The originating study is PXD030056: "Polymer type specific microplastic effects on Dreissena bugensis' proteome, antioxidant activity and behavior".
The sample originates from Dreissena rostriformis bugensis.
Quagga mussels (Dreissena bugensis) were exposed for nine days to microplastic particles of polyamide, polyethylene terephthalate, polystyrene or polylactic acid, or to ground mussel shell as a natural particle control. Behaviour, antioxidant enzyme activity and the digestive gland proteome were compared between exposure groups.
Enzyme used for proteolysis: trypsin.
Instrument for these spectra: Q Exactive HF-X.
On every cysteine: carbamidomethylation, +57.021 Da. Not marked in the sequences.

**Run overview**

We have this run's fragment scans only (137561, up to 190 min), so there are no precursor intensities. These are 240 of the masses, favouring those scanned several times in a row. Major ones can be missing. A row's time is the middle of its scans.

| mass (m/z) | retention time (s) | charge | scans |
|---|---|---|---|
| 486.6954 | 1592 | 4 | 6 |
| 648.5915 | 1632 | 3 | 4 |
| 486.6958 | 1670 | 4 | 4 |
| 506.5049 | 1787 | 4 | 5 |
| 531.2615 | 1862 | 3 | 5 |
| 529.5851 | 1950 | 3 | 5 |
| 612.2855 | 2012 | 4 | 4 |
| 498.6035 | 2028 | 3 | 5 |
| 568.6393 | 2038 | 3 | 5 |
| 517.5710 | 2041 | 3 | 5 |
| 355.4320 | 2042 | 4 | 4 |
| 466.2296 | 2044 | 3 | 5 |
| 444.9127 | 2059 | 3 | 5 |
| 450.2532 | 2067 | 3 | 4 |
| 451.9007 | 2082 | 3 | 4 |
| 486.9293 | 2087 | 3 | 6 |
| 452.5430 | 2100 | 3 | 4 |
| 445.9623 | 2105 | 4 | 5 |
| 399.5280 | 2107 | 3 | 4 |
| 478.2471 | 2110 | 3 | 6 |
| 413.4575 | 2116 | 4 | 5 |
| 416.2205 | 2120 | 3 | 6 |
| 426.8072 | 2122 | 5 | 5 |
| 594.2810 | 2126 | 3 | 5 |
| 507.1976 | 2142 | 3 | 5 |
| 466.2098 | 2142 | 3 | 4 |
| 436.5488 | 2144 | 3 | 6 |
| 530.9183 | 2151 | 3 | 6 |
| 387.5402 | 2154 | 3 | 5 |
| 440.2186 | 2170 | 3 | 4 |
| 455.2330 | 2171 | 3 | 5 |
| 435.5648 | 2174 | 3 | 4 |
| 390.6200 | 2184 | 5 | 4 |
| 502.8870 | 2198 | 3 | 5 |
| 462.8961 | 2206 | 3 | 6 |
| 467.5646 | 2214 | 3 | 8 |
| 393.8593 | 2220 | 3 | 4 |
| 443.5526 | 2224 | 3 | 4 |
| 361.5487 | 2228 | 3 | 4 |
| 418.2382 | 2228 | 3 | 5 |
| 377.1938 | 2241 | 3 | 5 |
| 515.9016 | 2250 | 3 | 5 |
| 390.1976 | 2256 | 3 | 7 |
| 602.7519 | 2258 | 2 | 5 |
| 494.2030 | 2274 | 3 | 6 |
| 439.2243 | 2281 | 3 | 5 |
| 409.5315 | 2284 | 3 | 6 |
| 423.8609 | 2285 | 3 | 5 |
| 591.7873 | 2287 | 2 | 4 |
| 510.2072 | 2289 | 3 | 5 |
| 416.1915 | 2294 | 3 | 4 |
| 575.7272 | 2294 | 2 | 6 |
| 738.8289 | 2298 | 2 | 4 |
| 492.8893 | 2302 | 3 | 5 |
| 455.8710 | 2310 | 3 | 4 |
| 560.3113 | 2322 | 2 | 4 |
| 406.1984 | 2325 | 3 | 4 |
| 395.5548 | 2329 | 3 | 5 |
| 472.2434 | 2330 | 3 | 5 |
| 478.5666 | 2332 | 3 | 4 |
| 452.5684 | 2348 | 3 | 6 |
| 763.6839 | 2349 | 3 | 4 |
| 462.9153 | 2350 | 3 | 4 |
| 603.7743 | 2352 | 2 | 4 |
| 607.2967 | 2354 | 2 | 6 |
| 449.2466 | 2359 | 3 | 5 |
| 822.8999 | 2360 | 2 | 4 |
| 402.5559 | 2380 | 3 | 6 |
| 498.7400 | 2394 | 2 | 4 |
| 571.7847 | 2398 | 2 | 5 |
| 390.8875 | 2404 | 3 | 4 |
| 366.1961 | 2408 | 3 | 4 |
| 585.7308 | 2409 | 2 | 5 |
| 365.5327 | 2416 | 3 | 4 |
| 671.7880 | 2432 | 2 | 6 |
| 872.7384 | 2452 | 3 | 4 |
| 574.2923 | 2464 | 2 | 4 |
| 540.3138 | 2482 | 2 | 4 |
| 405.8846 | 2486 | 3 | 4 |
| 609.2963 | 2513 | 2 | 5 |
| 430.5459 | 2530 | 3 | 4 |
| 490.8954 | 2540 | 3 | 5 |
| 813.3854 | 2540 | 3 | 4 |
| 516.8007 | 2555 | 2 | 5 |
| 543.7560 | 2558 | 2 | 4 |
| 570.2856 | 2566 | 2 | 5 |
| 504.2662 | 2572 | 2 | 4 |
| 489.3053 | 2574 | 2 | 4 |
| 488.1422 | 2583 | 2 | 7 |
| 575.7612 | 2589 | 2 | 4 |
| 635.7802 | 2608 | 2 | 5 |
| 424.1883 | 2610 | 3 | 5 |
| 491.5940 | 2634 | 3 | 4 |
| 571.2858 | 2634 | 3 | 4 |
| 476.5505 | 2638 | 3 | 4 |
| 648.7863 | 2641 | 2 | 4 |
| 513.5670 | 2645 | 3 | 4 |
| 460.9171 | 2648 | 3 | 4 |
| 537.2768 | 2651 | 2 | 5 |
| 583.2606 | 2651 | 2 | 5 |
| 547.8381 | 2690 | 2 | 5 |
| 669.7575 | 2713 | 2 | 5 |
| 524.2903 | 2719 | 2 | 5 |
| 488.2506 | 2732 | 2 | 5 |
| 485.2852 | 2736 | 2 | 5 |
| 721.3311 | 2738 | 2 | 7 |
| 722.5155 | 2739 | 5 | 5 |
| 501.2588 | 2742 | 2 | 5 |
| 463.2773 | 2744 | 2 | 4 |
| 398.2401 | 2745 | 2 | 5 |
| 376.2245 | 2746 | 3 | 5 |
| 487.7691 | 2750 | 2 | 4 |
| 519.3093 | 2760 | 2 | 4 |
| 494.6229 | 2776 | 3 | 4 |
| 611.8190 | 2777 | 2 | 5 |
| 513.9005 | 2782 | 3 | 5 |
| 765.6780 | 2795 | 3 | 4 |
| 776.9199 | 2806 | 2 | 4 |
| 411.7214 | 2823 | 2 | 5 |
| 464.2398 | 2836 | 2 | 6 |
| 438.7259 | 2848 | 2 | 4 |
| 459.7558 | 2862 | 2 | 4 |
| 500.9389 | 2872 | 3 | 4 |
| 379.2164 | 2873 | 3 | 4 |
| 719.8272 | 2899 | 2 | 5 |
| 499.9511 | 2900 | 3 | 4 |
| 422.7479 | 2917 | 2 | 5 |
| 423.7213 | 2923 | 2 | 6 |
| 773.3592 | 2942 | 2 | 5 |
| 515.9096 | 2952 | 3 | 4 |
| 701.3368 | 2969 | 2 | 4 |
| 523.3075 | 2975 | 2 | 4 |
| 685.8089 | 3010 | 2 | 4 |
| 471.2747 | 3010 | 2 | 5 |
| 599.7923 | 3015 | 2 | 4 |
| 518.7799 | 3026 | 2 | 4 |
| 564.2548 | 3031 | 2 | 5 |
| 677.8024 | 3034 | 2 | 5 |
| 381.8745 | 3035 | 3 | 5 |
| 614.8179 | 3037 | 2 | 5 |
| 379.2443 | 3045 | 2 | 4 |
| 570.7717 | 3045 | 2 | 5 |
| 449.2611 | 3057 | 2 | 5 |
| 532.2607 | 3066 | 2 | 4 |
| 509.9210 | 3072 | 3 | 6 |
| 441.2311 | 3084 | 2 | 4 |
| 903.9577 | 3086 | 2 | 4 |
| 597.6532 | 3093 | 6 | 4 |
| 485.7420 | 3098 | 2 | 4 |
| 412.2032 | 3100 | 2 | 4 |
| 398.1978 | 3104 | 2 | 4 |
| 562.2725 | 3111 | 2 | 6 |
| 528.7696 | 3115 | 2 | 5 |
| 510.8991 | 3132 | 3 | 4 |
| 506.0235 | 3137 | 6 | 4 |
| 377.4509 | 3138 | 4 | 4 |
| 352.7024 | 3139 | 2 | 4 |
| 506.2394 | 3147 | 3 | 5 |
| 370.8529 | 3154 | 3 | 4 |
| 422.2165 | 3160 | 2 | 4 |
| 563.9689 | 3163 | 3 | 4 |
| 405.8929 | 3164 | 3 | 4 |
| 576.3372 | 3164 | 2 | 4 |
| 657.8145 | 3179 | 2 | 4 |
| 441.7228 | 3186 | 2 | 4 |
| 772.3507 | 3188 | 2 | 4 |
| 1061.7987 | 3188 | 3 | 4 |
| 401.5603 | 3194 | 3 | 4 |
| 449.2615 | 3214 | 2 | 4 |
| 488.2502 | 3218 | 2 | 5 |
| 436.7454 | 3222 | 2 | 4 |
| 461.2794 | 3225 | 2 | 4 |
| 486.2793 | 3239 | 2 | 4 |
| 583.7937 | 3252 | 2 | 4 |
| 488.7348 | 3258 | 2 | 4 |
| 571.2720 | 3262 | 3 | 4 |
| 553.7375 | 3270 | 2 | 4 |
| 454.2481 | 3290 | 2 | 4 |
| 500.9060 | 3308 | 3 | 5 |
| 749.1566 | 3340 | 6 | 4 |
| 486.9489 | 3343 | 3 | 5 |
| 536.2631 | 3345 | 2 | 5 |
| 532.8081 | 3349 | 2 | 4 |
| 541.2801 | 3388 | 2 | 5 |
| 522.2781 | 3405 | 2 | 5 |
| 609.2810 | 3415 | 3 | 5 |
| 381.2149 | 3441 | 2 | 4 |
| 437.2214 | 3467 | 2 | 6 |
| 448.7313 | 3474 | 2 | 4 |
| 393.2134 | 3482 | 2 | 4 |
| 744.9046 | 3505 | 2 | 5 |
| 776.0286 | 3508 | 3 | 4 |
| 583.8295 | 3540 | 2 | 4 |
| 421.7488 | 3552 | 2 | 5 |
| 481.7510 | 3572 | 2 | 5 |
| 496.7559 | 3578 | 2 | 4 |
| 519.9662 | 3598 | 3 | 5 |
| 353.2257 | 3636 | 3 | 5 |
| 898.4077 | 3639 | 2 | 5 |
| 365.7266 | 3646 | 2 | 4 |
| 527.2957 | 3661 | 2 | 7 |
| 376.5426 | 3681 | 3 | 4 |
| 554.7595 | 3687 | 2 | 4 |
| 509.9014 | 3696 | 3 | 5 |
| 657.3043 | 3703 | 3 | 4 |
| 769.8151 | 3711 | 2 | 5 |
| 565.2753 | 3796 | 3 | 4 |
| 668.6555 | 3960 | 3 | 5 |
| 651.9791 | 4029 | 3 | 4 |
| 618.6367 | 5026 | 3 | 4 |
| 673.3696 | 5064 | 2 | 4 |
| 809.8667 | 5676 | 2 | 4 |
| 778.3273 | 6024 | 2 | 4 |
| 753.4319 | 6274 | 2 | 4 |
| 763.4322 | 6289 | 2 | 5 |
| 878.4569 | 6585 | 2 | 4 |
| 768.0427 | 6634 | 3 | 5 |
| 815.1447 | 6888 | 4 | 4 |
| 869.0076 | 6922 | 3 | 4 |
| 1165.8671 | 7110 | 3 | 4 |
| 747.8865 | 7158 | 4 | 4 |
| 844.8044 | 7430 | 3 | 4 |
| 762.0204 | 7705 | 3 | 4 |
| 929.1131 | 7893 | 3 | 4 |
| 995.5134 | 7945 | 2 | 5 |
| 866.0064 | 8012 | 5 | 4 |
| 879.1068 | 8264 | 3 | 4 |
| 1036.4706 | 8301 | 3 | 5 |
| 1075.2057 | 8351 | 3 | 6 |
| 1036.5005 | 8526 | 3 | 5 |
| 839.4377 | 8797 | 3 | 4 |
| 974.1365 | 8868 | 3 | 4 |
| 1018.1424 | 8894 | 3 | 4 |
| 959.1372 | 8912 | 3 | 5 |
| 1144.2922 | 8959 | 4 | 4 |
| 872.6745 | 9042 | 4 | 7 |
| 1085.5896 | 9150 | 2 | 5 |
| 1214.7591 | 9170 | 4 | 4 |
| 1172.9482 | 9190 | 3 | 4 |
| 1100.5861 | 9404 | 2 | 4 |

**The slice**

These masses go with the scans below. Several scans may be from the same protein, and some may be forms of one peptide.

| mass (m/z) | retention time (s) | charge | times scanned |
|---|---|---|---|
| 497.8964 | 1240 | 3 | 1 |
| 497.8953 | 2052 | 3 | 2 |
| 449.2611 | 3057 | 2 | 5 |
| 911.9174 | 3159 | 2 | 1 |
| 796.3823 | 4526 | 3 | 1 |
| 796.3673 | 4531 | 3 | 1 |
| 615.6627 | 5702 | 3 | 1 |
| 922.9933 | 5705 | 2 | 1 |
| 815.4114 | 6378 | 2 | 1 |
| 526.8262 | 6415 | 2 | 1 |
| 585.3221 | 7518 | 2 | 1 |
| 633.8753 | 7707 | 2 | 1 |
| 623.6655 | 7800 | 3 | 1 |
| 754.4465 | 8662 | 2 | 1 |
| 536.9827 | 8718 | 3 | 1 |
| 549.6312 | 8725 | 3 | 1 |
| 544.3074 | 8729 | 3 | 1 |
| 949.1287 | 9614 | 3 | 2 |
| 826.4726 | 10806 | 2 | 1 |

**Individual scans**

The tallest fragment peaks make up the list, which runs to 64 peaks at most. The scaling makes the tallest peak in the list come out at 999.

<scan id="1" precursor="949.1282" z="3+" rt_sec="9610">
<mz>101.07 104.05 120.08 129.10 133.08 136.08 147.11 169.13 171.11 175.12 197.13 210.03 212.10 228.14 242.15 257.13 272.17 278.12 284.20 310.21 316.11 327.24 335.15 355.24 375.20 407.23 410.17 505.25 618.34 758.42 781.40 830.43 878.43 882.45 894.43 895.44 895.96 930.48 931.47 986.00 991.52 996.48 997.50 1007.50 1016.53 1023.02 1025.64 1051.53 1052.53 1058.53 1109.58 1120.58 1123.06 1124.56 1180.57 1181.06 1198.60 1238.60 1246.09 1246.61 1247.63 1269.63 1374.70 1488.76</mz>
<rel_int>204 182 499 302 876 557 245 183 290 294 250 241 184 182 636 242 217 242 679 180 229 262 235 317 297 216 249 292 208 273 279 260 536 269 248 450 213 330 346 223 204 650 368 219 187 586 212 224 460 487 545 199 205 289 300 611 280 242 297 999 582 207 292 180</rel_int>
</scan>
Proposed sequence: LGLAMDEAGQAETALQHLNTYLGICR [highly likely]
Source protein: Tetratricopeptide repeat protein 29 (DPMN_108365, A0A9D4K8E2, Dreissena polymorpha)
Peaks accounted for:
- b3, 284.20
- y8, 996.48
- int. GLA, 242.15
- y21^2+ 13C, 1181.06
- y18^2+, 1023.02
- b24-17^2+, 1247.63
- imm(Y), 136.08
- y9, 1109.58
- y19^2+, 1058.53
- y16^2+, 930.48
- b4, 355.24
- y21^2+, 1180.57
- y22^2+, 1246.09
- y1, 175.12
- y4, 505.25
- y11, 1374.70
- b2, 171.11
- y6, 781.40
- y7, 882.45
- a4, 327.24
- y14^2+, 830.43
- int. AGQ, 257.13
- y2, 335.15
- int. DEA, 316.11
- y17-17^2+, 986.00
- y5, 618.34
- y20^2+, 1123.06
- imm(Q), 101.07
- imm(M), 104.05

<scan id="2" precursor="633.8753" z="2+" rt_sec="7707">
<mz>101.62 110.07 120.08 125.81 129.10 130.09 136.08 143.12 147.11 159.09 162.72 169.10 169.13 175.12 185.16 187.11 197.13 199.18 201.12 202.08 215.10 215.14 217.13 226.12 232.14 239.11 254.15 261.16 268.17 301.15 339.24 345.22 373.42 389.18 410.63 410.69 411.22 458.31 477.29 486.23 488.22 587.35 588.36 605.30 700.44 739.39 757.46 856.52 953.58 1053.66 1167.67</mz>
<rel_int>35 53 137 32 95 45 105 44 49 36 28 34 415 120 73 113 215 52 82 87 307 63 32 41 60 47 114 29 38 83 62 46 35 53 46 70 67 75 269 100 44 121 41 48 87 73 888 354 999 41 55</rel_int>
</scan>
Proposed sequence: VDVPVGLELLGR [almost certain]
Source protein: ATPase F1/V1/A1 complex alpha/beta subunit N-terminal domain-containing protein (DPMN_112924, A0A9D4KHA9, Dreissena polymorpha)
Peaks accounted for:
- y9, 953.58
- y7, 757.46
- int. VP-28, 169.13
- y8, 856.52
- b2, 215.10
- y9^2+, 477.29
- int. VP, 197.13
- y5, 587.35
- y1, 175.12
- int. PVG, 254.15
- a2, 187.11
- y6, 700.44
- y4, 458.31
- b4, 411.22
- y2, 232.14
- y11, 1167.67
- y3, 345.22

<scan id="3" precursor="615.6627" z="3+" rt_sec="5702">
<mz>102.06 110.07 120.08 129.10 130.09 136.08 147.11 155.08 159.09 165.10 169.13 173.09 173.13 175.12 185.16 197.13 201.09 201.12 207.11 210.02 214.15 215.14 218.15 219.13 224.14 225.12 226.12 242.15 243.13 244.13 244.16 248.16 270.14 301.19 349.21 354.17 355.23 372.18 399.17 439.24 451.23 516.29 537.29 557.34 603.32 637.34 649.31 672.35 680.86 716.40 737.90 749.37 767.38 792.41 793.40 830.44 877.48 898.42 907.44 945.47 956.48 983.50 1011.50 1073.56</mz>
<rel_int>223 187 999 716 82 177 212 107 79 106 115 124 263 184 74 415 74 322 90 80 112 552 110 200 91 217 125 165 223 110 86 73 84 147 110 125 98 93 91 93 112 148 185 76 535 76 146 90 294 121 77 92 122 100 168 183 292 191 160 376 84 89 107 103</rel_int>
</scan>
Proposed sequence: no peptide assigned

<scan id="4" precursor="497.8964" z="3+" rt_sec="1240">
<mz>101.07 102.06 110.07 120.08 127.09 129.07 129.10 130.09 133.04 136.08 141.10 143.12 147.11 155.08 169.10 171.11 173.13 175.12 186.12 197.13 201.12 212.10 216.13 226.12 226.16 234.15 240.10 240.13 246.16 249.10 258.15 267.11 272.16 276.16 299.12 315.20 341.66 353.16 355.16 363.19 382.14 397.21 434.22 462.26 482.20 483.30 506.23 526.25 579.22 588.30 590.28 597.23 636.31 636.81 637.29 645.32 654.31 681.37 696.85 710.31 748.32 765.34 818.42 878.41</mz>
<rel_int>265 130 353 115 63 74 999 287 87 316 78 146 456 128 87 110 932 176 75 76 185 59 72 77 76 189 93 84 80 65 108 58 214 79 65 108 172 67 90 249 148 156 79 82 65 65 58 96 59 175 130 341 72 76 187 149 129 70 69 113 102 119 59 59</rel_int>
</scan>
Proposed sequence: SQHEDLQQEYSK [almost certain]
Source protein: Golgi integral membrane protein 4 (DPMN_162102, A0A9D4EPZ3, Dreissena polymorpha)
Peaks accounted for:
- y1-18, 129.10
- y1, 147.11
- imm(H), 110.07
- b5, 597.23
- imm(Y), 136.08
- y1-17, 130.09
- imm(Q), 101.07
- y2, 234.15
- y5-17, 637.29
- y3, 397.21
- int. HED, 382.14
- imm(E), 102.06
- y5, 654.31
- y6-17, 765.34
- b6, 710.31
- y4, 526.25
- y2-18, 216.13
- b3, 353.16
- b5^2+, 299.12
- b4, 482.20
- b5-18, 579.22

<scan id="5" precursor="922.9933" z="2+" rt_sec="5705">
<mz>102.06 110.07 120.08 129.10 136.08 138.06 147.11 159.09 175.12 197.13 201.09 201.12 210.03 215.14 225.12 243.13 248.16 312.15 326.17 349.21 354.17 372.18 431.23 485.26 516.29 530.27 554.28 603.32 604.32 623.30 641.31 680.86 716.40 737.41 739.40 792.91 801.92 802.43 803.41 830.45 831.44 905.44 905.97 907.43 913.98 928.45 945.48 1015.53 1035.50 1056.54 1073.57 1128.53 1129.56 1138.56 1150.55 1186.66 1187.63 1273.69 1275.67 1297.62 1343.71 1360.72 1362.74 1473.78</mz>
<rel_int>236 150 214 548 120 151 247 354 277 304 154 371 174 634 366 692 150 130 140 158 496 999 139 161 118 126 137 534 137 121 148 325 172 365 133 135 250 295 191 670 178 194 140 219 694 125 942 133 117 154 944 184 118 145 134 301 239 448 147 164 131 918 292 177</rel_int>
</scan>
Proposed sequence: no peptide assigned

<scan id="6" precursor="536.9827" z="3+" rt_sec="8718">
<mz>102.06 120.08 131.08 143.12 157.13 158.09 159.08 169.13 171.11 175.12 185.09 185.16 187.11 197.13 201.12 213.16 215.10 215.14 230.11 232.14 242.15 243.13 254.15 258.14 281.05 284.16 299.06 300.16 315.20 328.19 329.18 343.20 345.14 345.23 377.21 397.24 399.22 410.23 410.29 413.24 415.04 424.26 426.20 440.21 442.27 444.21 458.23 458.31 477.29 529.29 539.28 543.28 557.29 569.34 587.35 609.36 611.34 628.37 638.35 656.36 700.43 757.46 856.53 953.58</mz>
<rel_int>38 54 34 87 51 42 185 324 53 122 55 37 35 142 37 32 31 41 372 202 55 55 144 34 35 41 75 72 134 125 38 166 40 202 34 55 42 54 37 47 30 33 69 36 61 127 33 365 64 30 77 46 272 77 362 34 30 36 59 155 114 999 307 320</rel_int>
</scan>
Relative to scan 2, this peptide measures about 342.19 Da heavier. The peaks in common include scan 2's y3, y4, y5, y6, y7, y8, y9 and y9^2+. Shifted by that mass: that scan's b2 to 557.29 (b6 here).
Proposed sequence: TGAIVDVPVGLELLGR [almost certain]
Source protein: ATPase F1/V1/A1 complex alpha/beta subunit N-terminal domain-containing protein (DPMN_112924, A0A9D4KHA9, Dreissena polymorpha)
Peaks accounted for:
- y7, 757.46
- b3, 230.11
- y4, 458.31
- y5, 587.35
- int. VP-28, 169.13
- y9, 953.58
- y8, 856.53
- b6, 557.29
- y2, 232.14
- y3, 345.23
- b2, 159.08
- b4, 343.20
- b7, 656.36
- int. PVG, 254.15
- int. VP, 197.13
- a4, 315.20
- int. IVD, 328.19
- y1, 175.12
- y6, 700.43
- int. GL-28, 143.12
- b6-18, 539.28
- y5-18, 569.34
- int. GLE, 300.16
- y9^2+, 477.29
- b5, 442.27
- b7-18, 638.35
- int. LE, 243.13
- int. GAI, 242.15
- int. GL, 171.11
- int. GLEL, 413.24
- y1-17, 158.09
- int. LE-28, 215.14
- imm(E), 102.06
- int. IV-28, 185.16
- a7, 628.37
- int. VD-28, 187.11
- a2, 131.08
- int. PVGLEL, 609.36
- b5-18, 424.26
- int. IV, 213.16
- int. VD, 215.10
- a6, 529.29

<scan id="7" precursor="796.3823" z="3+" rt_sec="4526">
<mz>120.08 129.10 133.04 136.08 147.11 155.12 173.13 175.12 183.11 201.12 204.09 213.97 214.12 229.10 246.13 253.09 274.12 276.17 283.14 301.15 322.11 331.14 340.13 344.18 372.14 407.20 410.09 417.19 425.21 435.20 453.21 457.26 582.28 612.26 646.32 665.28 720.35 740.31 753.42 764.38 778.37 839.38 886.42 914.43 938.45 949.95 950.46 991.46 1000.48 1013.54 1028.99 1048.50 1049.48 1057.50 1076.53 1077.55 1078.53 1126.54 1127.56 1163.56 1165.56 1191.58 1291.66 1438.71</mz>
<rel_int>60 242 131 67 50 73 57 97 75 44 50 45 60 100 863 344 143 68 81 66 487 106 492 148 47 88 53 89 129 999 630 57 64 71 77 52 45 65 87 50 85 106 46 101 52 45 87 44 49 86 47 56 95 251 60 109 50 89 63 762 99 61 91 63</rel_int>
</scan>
Proposed sequence: unassigned

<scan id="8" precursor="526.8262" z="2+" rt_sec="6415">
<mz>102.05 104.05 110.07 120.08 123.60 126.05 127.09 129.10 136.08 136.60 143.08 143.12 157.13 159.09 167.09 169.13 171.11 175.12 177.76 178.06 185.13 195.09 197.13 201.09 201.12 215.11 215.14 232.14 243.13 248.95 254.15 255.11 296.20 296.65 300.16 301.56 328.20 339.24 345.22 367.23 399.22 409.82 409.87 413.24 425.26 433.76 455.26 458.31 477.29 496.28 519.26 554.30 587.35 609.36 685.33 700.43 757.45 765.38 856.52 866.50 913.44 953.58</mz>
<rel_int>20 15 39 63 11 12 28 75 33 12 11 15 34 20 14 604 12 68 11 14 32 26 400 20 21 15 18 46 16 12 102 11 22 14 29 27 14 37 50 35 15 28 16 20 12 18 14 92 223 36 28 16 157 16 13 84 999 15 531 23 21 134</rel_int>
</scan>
Against scan 2, the neutral mass is about 214.10 Da lighter. Recurring here: that scan's y3, y4, y5, y6, y7, y8, y9 and y9^2+. Moved by the same mass: that scan's b4 to 197.13 (b2 here).
Proposed sequence: VPVGLELLGR [almost certain]
Source protein: ATPase F1/V1/A1 complex alpha/beta subunit N-terminal domain-containing protein (DPMN_112924, A0A9D4KHA9, Dreissena polymorpha)
Peaks accounted for:
- y7, 757.45
- a2, 169.13
- y8, 856.52
- b2, 197.13
- y9^2+, 477.29
- y5, 587.35
- y9, 953.58
- int. PVG, 254.15
- y4, 458.31
- y6, 700.43
- y1, 175.12
- y3, 345.22
- y2, 232.14
- int. PVGLE, 496.28
- int. PVGL, 367.23
- int. GLE, 300.16
- b3, 296.20
- imm(E), 102.05
- int. GLEL, 413.24
- int. LE-28, 215.14
- int. PVGLEL, 609.36
- int. LE, 243.13
- y2-17, 215.11
- int. GL-28, 143.12
- int. VGLE, 399.22
- y3-17, 328.20
- int. GL, 171.11

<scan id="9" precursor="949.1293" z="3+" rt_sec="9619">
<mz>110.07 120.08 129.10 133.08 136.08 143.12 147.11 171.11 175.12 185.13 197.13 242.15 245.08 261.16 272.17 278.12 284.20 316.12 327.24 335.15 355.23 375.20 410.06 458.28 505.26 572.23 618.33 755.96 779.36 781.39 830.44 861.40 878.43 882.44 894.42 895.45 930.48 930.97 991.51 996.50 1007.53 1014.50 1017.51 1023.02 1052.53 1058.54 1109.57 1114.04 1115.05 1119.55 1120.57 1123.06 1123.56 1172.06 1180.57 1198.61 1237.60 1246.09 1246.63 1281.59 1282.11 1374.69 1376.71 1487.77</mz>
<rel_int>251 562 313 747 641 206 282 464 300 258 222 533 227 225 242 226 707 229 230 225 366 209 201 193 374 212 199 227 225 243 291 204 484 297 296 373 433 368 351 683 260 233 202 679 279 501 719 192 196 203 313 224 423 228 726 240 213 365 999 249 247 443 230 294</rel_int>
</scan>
Same precursor as scan 1 and at about the same time. Recurring here: scan 1's y11, y14^2+, y16^2+, y18^2+, y19^2+, y20^2+, y21^2+ and y22^2+.
Proposed sequence: LGLAMDEAGQAETALQHLNTYLGICR [highly likely]
Source protein: Tetratricopeptide repeat protein 29 (DPMN_108365, A0A9D4K8E2, Dreissena polymorpha)
Peaks accounted for:
- y10, 1246.63
- y21^2+, 1180.57
- y9, 1109.57
- b3, 284.20
- y8, 996.50
- y18^2+, 1023.02
- imm(Y), 136.08
- int. LQ, 242.15
- y19^2+, 1058.54
- b2, 171.11
- y11, 1374.69
- y16^2+, 930.48
- y20^2+ 13C, 1123.56
- y4, 505.26
- b4, 355.23
- y22^2+, 1246.09
- y1, 175.12
- y7, 882.44
- y12, 1487.77
- y14^2+, 830.44
- int. LA, 185.13
- imm(H), 110.07
- y23^2+, 1281.59
- y6, 781.39
- y18-17^2+, 1014.50
- a4, 327.24
- int. DEA, 316.12
- y21-17^2+, 1172.06
- int. DE, 245.08
- y2, 335.15
- y20^2+, 1123.06
- y22-17^2+, 1237.60
- a2, 143.12
- y5, 618.33
- y20-18^2+, 1114.04

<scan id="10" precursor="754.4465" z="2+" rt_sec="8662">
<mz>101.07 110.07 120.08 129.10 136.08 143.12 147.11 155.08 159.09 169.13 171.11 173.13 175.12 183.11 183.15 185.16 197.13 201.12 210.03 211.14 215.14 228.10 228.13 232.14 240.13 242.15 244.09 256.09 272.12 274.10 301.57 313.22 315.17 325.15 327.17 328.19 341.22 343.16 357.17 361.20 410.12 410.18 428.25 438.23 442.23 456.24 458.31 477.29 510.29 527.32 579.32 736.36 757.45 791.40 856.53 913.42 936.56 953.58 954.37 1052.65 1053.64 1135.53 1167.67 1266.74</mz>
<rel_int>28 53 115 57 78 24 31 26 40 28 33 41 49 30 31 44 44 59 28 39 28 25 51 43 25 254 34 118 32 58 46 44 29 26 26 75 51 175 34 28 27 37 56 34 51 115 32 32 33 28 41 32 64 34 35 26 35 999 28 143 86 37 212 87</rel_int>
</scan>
Against scan 6, the neutral mass is about 101.05 Da lighter. Shared peaks include that scan's y1, y2, y4, y7, y8, y9 and y9^2+. Shifted by that mass: scan 6's b4 to 242.15 (b3 here), b5 to 341.22 (b4 here), b6 to 456.24 (b5 here).
Proposed sequence: GAIVDVPVGLELLGR [almost certain]
Source protein: ATPase F1/V1/A1 complex alpha/beta subunit N-terminal domain-containing protein (DPMN_112924, A0A9D4KHA9, Dreissena polymorpha)
Peaks accounted for:
- y9, 953.58
- b3, 242.15
- y11, 1167.67
- y10, 1052.65
- b5, 456.24
- y12, 1266.74
- int. IVD, 328.19
- y7, 757.45
- a5, 428.25
- b4, 341.22
- y1, 175.12
- a4, 313.22
- int. VP, 197.13
- y2, 232.14
- y8, 856.53
- y9-17, 936.56
- b5-18, 438.23
- int. GL, 171.11
- y4, 458.31
- y9^2+, 477.29
- a2, 101.07
- int. VP-28, 169.13
- int. GL-28, 143.12

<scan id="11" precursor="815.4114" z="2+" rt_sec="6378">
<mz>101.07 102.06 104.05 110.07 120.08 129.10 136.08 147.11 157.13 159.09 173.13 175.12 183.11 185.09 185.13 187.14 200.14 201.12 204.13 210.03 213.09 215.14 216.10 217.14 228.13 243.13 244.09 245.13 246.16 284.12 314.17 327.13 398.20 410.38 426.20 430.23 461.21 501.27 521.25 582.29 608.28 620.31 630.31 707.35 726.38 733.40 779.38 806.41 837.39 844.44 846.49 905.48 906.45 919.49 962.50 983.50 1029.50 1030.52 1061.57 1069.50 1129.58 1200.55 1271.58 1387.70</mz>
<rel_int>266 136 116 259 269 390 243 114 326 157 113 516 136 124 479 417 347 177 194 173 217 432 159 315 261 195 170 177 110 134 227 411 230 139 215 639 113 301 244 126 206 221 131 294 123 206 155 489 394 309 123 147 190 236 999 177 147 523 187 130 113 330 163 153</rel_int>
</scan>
Proposed sequence: LEPDNVGVVVFGNDR [almost certain]
Source protein: ATPase F1/V1/A1 complex alpha/beta subunit N-terminal domain-containing protein (DPMN_112924, A0A9D4KHA9, Dreissena polymorpha)
Peaks accounted for:
- y9, 962.50
- y1, 175.12
- y7, 806.41
- a2, 215.14
- int. PDN, 327.13
- y6, 707.35
- imm(F), 120.08
- int. PDNV, 426.20
- y5, 608.28
- b2, 243.13
- b9-17, 906.45
- y10, 1061.57
- y13, 1387.70
- y8, 905.48
- imm(E), 102.06
- int. PDNVGV, 582.29
- y4, 461.21

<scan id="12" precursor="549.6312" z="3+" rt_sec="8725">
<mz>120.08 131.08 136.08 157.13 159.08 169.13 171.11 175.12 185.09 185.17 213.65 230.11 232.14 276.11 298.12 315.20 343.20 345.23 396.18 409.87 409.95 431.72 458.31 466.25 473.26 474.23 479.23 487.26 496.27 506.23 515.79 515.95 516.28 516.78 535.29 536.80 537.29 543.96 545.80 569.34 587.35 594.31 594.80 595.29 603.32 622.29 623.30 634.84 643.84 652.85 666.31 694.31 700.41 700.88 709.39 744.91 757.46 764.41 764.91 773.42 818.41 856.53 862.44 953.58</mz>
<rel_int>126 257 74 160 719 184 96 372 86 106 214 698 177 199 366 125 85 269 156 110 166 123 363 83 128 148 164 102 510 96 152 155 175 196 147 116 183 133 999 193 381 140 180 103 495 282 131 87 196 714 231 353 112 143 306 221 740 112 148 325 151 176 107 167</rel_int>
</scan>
Relative to scan 6, the neutral mass is about 37.95 Da heavier. Recurring here: scan 6's y1, y2, y3, y4, y5, y7, y8 and y9. Shifted by that mass: scan 6's b7 to 694.31.
Proposed sequence: TGAIVDVPVGLELLGR + a calcium ion in place of two protons (+37.947 Da) (site open) [highly likely]
Source protein: ATPase F1/V1/A1 complex alpha/beta subunit N-terminal domain-containing protein (DPMN_112924, A0A9D4KHA9, Dreissena polymorpha)
Peaks accounted for:
- y7, 757.46
- b2, 159.08
- y12^2+, 652.85
- b3, 230.11
- y11^2+, 603.32
- y5, 587.35
- y1, 175.12
- y4, 458.31
- b7, 694.31
- y15^2+, 773.42
- y13^2+, 709.39
- y3, 345.23
- a2, 131.08
- a7, 666.31
- y14^2+, 744.91
- y12-18^2+, 643.84
- y5-18, 569.34
- y11-17^2+, 594.80
- y2, 232.14
- y8, 856.53
- y15^3+ 13C, 516.28
- y9, 953.58
- y15^3+, 515.95
- y15-17^2+, 764.91
- y13-17^2+, 700.88
- y11-18^2+, 594.31
- y13^3+, 473.26
- a4, 315.20
- y15-18^2+, 764.41
- int. GL, 171.11
- b4, 343.20

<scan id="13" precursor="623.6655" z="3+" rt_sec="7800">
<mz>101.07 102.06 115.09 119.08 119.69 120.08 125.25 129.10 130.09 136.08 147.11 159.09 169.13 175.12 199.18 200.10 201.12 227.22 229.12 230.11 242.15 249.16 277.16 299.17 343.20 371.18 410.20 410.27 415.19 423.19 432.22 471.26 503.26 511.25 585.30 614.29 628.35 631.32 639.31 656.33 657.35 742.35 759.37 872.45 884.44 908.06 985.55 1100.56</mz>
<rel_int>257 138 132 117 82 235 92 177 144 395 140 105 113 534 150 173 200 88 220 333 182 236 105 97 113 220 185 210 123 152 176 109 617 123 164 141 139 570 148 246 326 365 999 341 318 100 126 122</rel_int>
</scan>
Proposed sequence: TQLQNALDLLQQAQER [almost certain]
Source protein: Golgi integral membrane protein 4 (DPMN_162102, A0A9D4EPZ3, Dreissena polymorpha)
Peaks accounted for:
- y6, 759.37
- y4, 503.26
- y5, 631.32
- y1, 175.12
- y6-17, 742.35
- y7, 872.45
- b2, 230.11
- b8, 884.44
- imm(Q), 101.07
- b6, 656.33
- int. LD, 229.12
- y6-18^2+, 371.18
- int. LD-28, 201.12
- int. QL, 242.15
- y3, 432.22
- int. QA, 200.10
- b5, 585.30
- b6-17, 639.31
- y5-17, 614.29
- imm(E), 102.06
- y8, 985.55
- y3-17, 415.19
- y9, 1100.56
- b3, 343.20
- b4, 471.26

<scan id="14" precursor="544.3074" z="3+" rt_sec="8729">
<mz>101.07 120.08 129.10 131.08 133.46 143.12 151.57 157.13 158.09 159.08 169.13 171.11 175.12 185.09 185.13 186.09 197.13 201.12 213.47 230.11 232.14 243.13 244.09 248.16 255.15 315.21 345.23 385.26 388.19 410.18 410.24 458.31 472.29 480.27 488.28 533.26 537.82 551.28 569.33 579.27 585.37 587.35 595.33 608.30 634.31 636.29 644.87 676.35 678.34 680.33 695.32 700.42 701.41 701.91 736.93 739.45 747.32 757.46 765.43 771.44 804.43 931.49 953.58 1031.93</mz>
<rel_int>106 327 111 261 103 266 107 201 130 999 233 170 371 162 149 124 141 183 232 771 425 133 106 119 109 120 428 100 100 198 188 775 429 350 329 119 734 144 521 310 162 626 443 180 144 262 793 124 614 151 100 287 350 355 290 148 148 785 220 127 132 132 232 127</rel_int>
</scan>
Relative to scan 6, the neutral mass is about 21.97 Da heavier. Shared peaks include that scan's b3, y1, y2, y3, y4, y5, y7 and y9. Moved by the same mass: that scan's b6 to 579.27, b7 to 678.34.
Proposed sequence: TGAIVDVPVGLELLGR with a sodium ion in place of a proton (+21.982 Da) (unlocalised) [highly likely]
Source protein: ATPase F1/V1/A1 complex alpha/beta subunit N-terminal domain-containing protein (DPMN_112924, A0A9D4KHA9, Dreissena polymorpha)
Peaks accounted for:
- b2, 159.08
- y12^2+, 644.87
- y7, 757.46
- y4, 458.31
- b3, 230.11
- y5, 587.35
- b7, 678.34
- y5-18, 569.33
- y11^2+, 595.33
- y3, 345.23
- y2, 232.14
- y1, 175.12
- y13^2+ 13C, 701.91
- y13^2+, 701.41
- b6, 579.27
- y14^2+, 736.93
- int. GL-28, 143.12
- a2, 131.08
- int. VP-28, 169.13
- y9, 953.58
- y15^2+, 765.43
- int. AI-28, 157.13
- int. GL, 171.11
- int. AI, 185.13
- y7-18, 739.45
- a6, 551.28
- int. VP, 197.13
- int. LE, 243.13
- b10, 931.49
- y1-17, 158.09

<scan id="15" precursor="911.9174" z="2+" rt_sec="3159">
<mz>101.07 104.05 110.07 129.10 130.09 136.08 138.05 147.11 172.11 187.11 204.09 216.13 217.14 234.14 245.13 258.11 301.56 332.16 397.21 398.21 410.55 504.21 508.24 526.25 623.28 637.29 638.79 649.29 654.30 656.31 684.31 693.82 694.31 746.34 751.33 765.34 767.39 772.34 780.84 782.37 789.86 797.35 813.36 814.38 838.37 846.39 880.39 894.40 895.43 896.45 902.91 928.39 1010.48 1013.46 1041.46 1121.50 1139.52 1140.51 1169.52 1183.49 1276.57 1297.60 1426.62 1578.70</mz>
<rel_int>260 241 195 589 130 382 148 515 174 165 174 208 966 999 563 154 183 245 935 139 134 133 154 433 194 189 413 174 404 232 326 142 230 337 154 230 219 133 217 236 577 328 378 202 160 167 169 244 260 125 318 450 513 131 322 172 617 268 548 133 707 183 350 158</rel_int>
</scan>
Relative to scan 4, this peptide measures about 331.15 Da heavier. Recurring here: that scan's y1, y2, y3, y4 and y5. Moved by the same mass: that scan's b3 to 684.31 (b6 here), b4 to 813.36 (b7 here), b5 to 928.39 (b8 here), b6 to 1041.46 (b9 here).
Proposed sequence: MLSSQHEDLQQEYSK [almost certain]
Source protein: Golgi integral membrane protein 4 (DPMN_162102, A0A9D4EPZ3, Dreissena polymorpha)
Peaks accounted for:
- y2, 234.14
- a2, 217.14
- y3, 397.21
- y10, 1276.57
- y9, 1139.52
- y1-18, 129.10
- y13^2+, 789.86
- b2, 245.13
- b10, 1169.52
- y1, 147.11
- y8, 1010.48
- b8, 928.39
- y4, 526.25
- y10^2+, 638.79
- y5, 654.30
- imm(Y), 136.08
- b7, 813.36
- b12, 1426.62
- y12^2+, 746.34
- b6, 684.31
- b9, 1041.46
- prec-18^2+, 902.91
- imm(Q), 101.07
- b3, 332.16
- imm(M), 104.05
- y6, 782.37
- a6, 656.31
- y6-17, 765.34
- y11-17^2+, 694.31
- y13-18^2+, 780.84
- y2-18, 216.13
- imm(H), 110.07
- y5-17, 637.29
- b11, 1297.60
- b11^2+, 649.29
- y9-18, 1121.50
- y14^2+, 846.39
- y13, 1578.70
- int. QE, 258.11
- y4-18, 508.24
- y11-18^2+, 693.82
- y1-17, 130.09

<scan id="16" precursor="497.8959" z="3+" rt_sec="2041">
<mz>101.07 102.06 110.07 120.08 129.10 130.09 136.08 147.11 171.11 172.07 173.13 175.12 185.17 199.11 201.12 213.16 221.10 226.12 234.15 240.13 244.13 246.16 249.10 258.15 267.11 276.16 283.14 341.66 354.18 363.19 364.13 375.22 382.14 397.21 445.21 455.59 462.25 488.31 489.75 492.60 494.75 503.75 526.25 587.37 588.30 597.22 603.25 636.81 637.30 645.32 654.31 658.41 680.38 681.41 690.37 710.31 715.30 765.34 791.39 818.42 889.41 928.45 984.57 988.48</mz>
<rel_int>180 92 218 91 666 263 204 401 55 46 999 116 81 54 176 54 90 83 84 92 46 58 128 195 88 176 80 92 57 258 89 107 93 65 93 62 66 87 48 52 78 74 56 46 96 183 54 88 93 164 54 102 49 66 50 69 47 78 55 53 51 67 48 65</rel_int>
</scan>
The same precursor as scan 4, but 13 min later. Recurring here: scan 4's b5, b6, y1, y2, y3, y4 and y5.
Proposed sequence: SQHEDLQQEYSK [almost certain]
Source protein: Golgi integral membrane protein 4 (DPMN_162102, A0A9D4EPZ3, Dreissena polymorpha)
Peaks accounted for:
- y1-18, 129.10
- y1, 147.11
- y1-17, 130.09
- imm(H), 110.07
- imm(Y), 136.08
- b5, 597.22
- imm(Q), 101.07
- int. HED, 382.14
- imm(E), 102.06
- int. HED-18, 364.13
- y2, 234.15
- y6-17, 765.34
- b6, 710.31
- y3, 397.21
- y4, 526.25
- y3^2+, 199.11
- y5, 654.31

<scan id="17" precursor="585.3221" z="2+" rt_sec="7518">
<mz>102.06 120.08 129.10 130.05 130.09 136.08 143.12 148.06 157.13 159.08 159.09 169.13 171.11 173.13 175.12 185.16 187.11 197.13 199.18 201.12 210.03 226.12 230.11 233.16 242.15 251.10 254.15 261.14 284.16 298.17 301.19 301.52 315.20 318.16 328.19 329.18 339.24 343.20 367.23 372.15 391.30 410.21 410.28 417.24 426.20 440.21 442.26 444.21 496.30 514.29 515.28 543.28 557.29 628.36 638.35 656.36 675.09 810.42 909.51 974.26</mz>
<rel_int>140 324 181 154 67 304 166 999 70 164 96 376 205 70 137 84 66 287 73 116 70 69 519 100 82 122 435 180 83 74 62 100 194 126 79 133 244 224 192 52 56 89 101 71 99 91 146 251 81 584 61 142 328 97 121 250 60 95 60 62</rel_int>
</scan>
Compared with scan 6, the neutral mass is about 439.30 Da lighter. The peaks in common include that scan's b2, b3, b4, b5, b6 and b7. Shifted by that mass: scan 6's y7 to 318.16 (y3 here), y8 to 417.24 (y4 here), y9 to 514.29 (y5 here).
Proposed sequence: TGAIVDVPVGLE [almost certain]
Source protein: ATPase F1/V1/A1 complex alpha/beta subunit N-terminal domain-containing protein (DPMN_112924, A0A9D4KHA9, Dreissena polymorpha)
Peaks accounted for:
- y1, 148.06
- y5, 514.29
- b3, 230.11
- int. PVG, 254.15
- b6, 557.29
- b7, 656.36
- b4, 343.20
- a4, 315.20
- int. PVGL, 367.23
- y2, 261.14
- b2, 159.08
- y1-18, 130.05
- b5, 442.26
- imm(E), 102.06
- y3, 318.16
- b7-18, 638.35
- int. GAI, 242.15
- int. IVD, 328.19
- y4, 417.24
- b10, 909.51

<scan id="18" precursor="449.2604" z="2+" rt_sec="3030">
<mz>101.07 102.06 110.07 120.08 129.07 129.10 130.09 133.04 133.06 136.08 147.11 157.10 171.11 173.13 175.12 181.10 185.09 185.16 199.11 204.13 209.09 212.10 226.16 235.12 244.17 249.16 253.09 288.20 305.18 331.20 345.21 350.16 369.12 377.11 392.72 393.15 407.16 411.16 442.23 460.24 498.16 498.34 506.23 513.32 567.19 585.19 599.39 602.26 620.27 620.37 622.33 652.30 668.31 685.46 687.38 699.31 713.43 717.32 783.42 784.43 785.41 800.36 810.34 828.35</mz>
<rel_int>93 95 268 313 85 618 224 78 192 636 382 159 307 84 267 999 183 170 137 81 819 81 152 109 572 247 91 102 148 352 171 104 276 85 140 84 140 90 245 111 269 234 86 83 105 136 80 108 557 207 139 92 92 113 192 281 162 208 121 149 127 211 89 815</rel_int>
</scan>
Proposed sequence: IYTTLGTK isolated at M+1 [more likely than not]
Source protein: Tetratricopeptide repeat protein 29 (DPMN_108365, A0A9D4K8E2, Dreissena polymorpha), if the peptide is right
Peaks accounted for:
- imm(Y), 136.08
- y1-18, 129.10
- y1, 147.11
- a2, 249.16
- y1-17, 130.09
- y6, 620.37
- y7 13C, 784.43
- y3, 305.18
- y7, 783.42

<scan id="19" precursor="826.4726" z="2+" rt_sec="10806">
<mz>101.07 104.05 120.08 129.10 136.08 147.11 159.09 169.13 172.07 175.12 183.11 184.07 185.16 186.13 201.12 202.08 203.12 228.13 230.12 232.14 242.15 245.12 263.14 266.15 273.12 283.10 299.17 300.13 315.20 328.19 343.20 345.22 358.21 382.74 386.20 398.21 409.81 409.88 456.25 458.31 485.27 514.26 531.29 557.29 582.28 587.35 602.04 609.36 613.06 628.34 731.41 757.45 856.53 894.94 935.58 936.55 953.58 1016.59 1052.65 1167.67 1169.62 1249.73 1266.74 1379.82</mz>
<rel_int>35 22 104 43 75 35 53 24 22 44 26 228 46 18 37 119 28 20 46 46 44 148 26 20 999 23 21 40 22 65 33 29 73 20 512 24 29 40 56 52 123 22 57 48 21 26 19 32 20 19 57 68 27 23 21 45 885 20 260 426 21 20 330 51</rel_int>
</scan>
Against scan 6, this peptide measures about 43.00 Da heavier. The peaks in common include that scan's y1, y2, y3, y4, y5, y7, y8 and y9. Shifted by that mass: that scan's b2 to 202.08, b3 to 273.12, b4 to 386.20, b5 to 485.27.
Proposed sequence: [Carbamyl]-TGAIVDVPVGLELLGR [highly likely]
Source protein: ATPase F1/V1/A1 complex alpha/beta subunit N-terminal domain-containing protein (DPMN_112924, A0A9D4KHA9, Dreissena polymorpha)
Peaks accounted for:
- b3, 273.12
- y9, 953.58
- b4, 386.20
- y11, 1167.67
- y12, 1266.74
- y10, 1052.65
- b2-18, 184.07
- a3, 245.12
- b5, 485.27
- b2, 202.08
- a4, 358.21
- y7, 757.45
- int. IVD, 328.19
- y4, 458.31
- y13, 1379.82
- y2, 232.14
- y9-17, 936.55
- y1, 175.12
- int. GAI, 242.15
- int. PVGLEL, 609.36
- y3, 345.22
- y8, 856.53
- y5, 587.35
- y9-18, 935.58

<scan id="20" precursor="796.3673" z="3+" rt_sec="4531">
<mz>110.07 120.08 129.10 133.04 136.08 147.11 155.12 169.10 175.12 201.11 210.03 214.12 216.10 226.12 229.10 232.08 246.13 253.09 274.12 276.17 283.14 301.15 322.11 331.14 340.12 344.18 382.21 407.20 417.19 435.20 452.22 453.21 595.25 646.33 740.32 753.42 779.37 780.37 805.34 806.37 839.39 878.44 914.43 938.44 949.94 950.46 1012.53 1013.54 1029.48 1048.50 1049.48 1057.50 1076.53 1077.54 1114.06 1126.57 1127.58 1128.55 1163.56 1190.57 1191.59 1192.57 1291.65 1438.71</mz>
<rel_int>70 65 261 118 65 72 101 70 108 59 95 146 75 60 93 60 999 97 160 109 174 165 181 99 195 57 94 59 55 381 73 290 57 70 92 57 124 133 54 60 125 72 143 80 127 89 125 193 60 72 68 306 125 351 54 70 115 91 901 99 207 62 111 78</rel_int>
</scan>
Proposed sequence: no confident match

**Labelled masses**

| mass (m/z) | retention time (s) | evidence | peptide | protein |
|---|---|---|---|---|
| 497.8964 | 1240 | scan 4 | SQHEDLQQEYSK | Golgi integral membrane protein 4 (A0A9D4EPZ3) |
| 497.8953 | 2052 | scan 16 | SQHEDLQQEYSK | Golgi integral membrane protein 4 (A0A9D4EPZ3) |
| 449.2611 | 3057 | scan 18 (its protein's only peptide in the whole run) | IYTTLGTK isolated at M+1 (uncertain) | Tetratricopeptide repeat protein 29 (A0A9D4K8E2), if the peptide is right (rests on one peptide) |
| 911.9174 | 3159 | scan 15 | MLSSQHEDLQQEYSK | Golgi integral membrane protein 4 (A0A9D4EPZ3) |
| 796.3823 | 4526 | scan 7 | no label | - |
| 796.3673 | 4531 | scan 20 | no label | - |
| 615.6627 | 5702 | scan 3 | no label | - |
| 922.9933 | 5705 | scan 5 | no label | - |
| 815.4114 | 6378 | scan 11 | LEPDNVGVVVFGNDR | ATPase F1/V1/A1 complex alpha/beta subunit N-terminal domain-containing protein (A0A9D4KHA9) |
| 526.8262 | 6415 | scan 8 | VPVGLELLGR | ATPase F1/V1/A1 complex alpha/beta subunit N-terminal domain-containing protein (A0A9D4KHA9) |
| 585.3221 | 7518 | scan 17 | TGAIVDVPVGLE | ATPase F1/V1/A1 complex alpha/beta subunit N-terminal domain-containing protein (A0A9D4KHA9) |
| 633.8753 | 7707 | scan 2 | VDVPVGLELLGR | ATPase F1/V1/A1 complex alpha/beta subunit N-terminal domain-containing protein (A0A9D4KHA9) |
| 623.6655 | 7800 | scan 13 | TQLQNALDLLQQAQER | Golgi integral membrane protein 4 (A0A9D4EPZ3) |
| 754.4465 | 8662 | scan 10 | GAIVDVPVGLELLGR | ATPase F1/V1/A1 complex alpha/beta subunit N-terminal domain-containing protein (A0A9D4KHA9) |
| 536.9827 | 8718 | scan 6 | TGAIVDVPVGLELLGR | ATPase F1/V1/A1 complex alpha/beta subunit N-terminal domain-containing protein (A0A9D4KHA9) |
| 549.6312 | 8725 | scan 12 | TGAIVDVPVGLELLGR with a calcium ion in place of two protons (+37.947 Da); the site is not settled | ATPase F1/V1/A1 complex alpha/beta subunit N-terminal domain-containing protein (A0A9D4KHA9) |
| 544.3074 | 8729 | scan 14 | TGAIVDVPVGLELLGR, carrying a sodium ion in place of a proton (+21.982 Da) at an undetermined site | ATPase F1/V1/A1 complex alpha/beta subunit N-terminal domain-containing protein (A0A9D4KHA9) |
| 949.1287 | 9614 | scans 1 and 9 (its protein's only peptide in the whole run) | LGLAMDEAGQAETALQHLNTYLGICR | Tetratricopeptide repeat protein 29 (A0A9D4K8E2) (rests on one peptide) |
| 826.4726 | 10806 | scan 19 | [Carbamyl]-TGAIVDVPVGLELLGR | ATPase F1/V1/A1 complex alpha/beta subunit N-terminal domain-containing protein (A0A9D4KHA9) |

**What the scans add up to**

- Scans 2, 6, 8, 10, 11, 12, 14, 17 and 19: 6 peptides of ATPase F1/V1/A1 complex alpha/beta subunit N-terminal domain-containing protein (DPMN_112924, A0A9D4KHA9, Dreissena polymorpha). These scans cover residues 5-19 and 30-45 of its 68 residues.
- Scans 4, 13, 15 and 16: 3 peptides of Golgi integral membrane protein 4 (DPMN_162102, A0A9D4EPZ3, Dreissena polymorpha). These scans cover residues 90-104 and 164-179 of its 531 residues.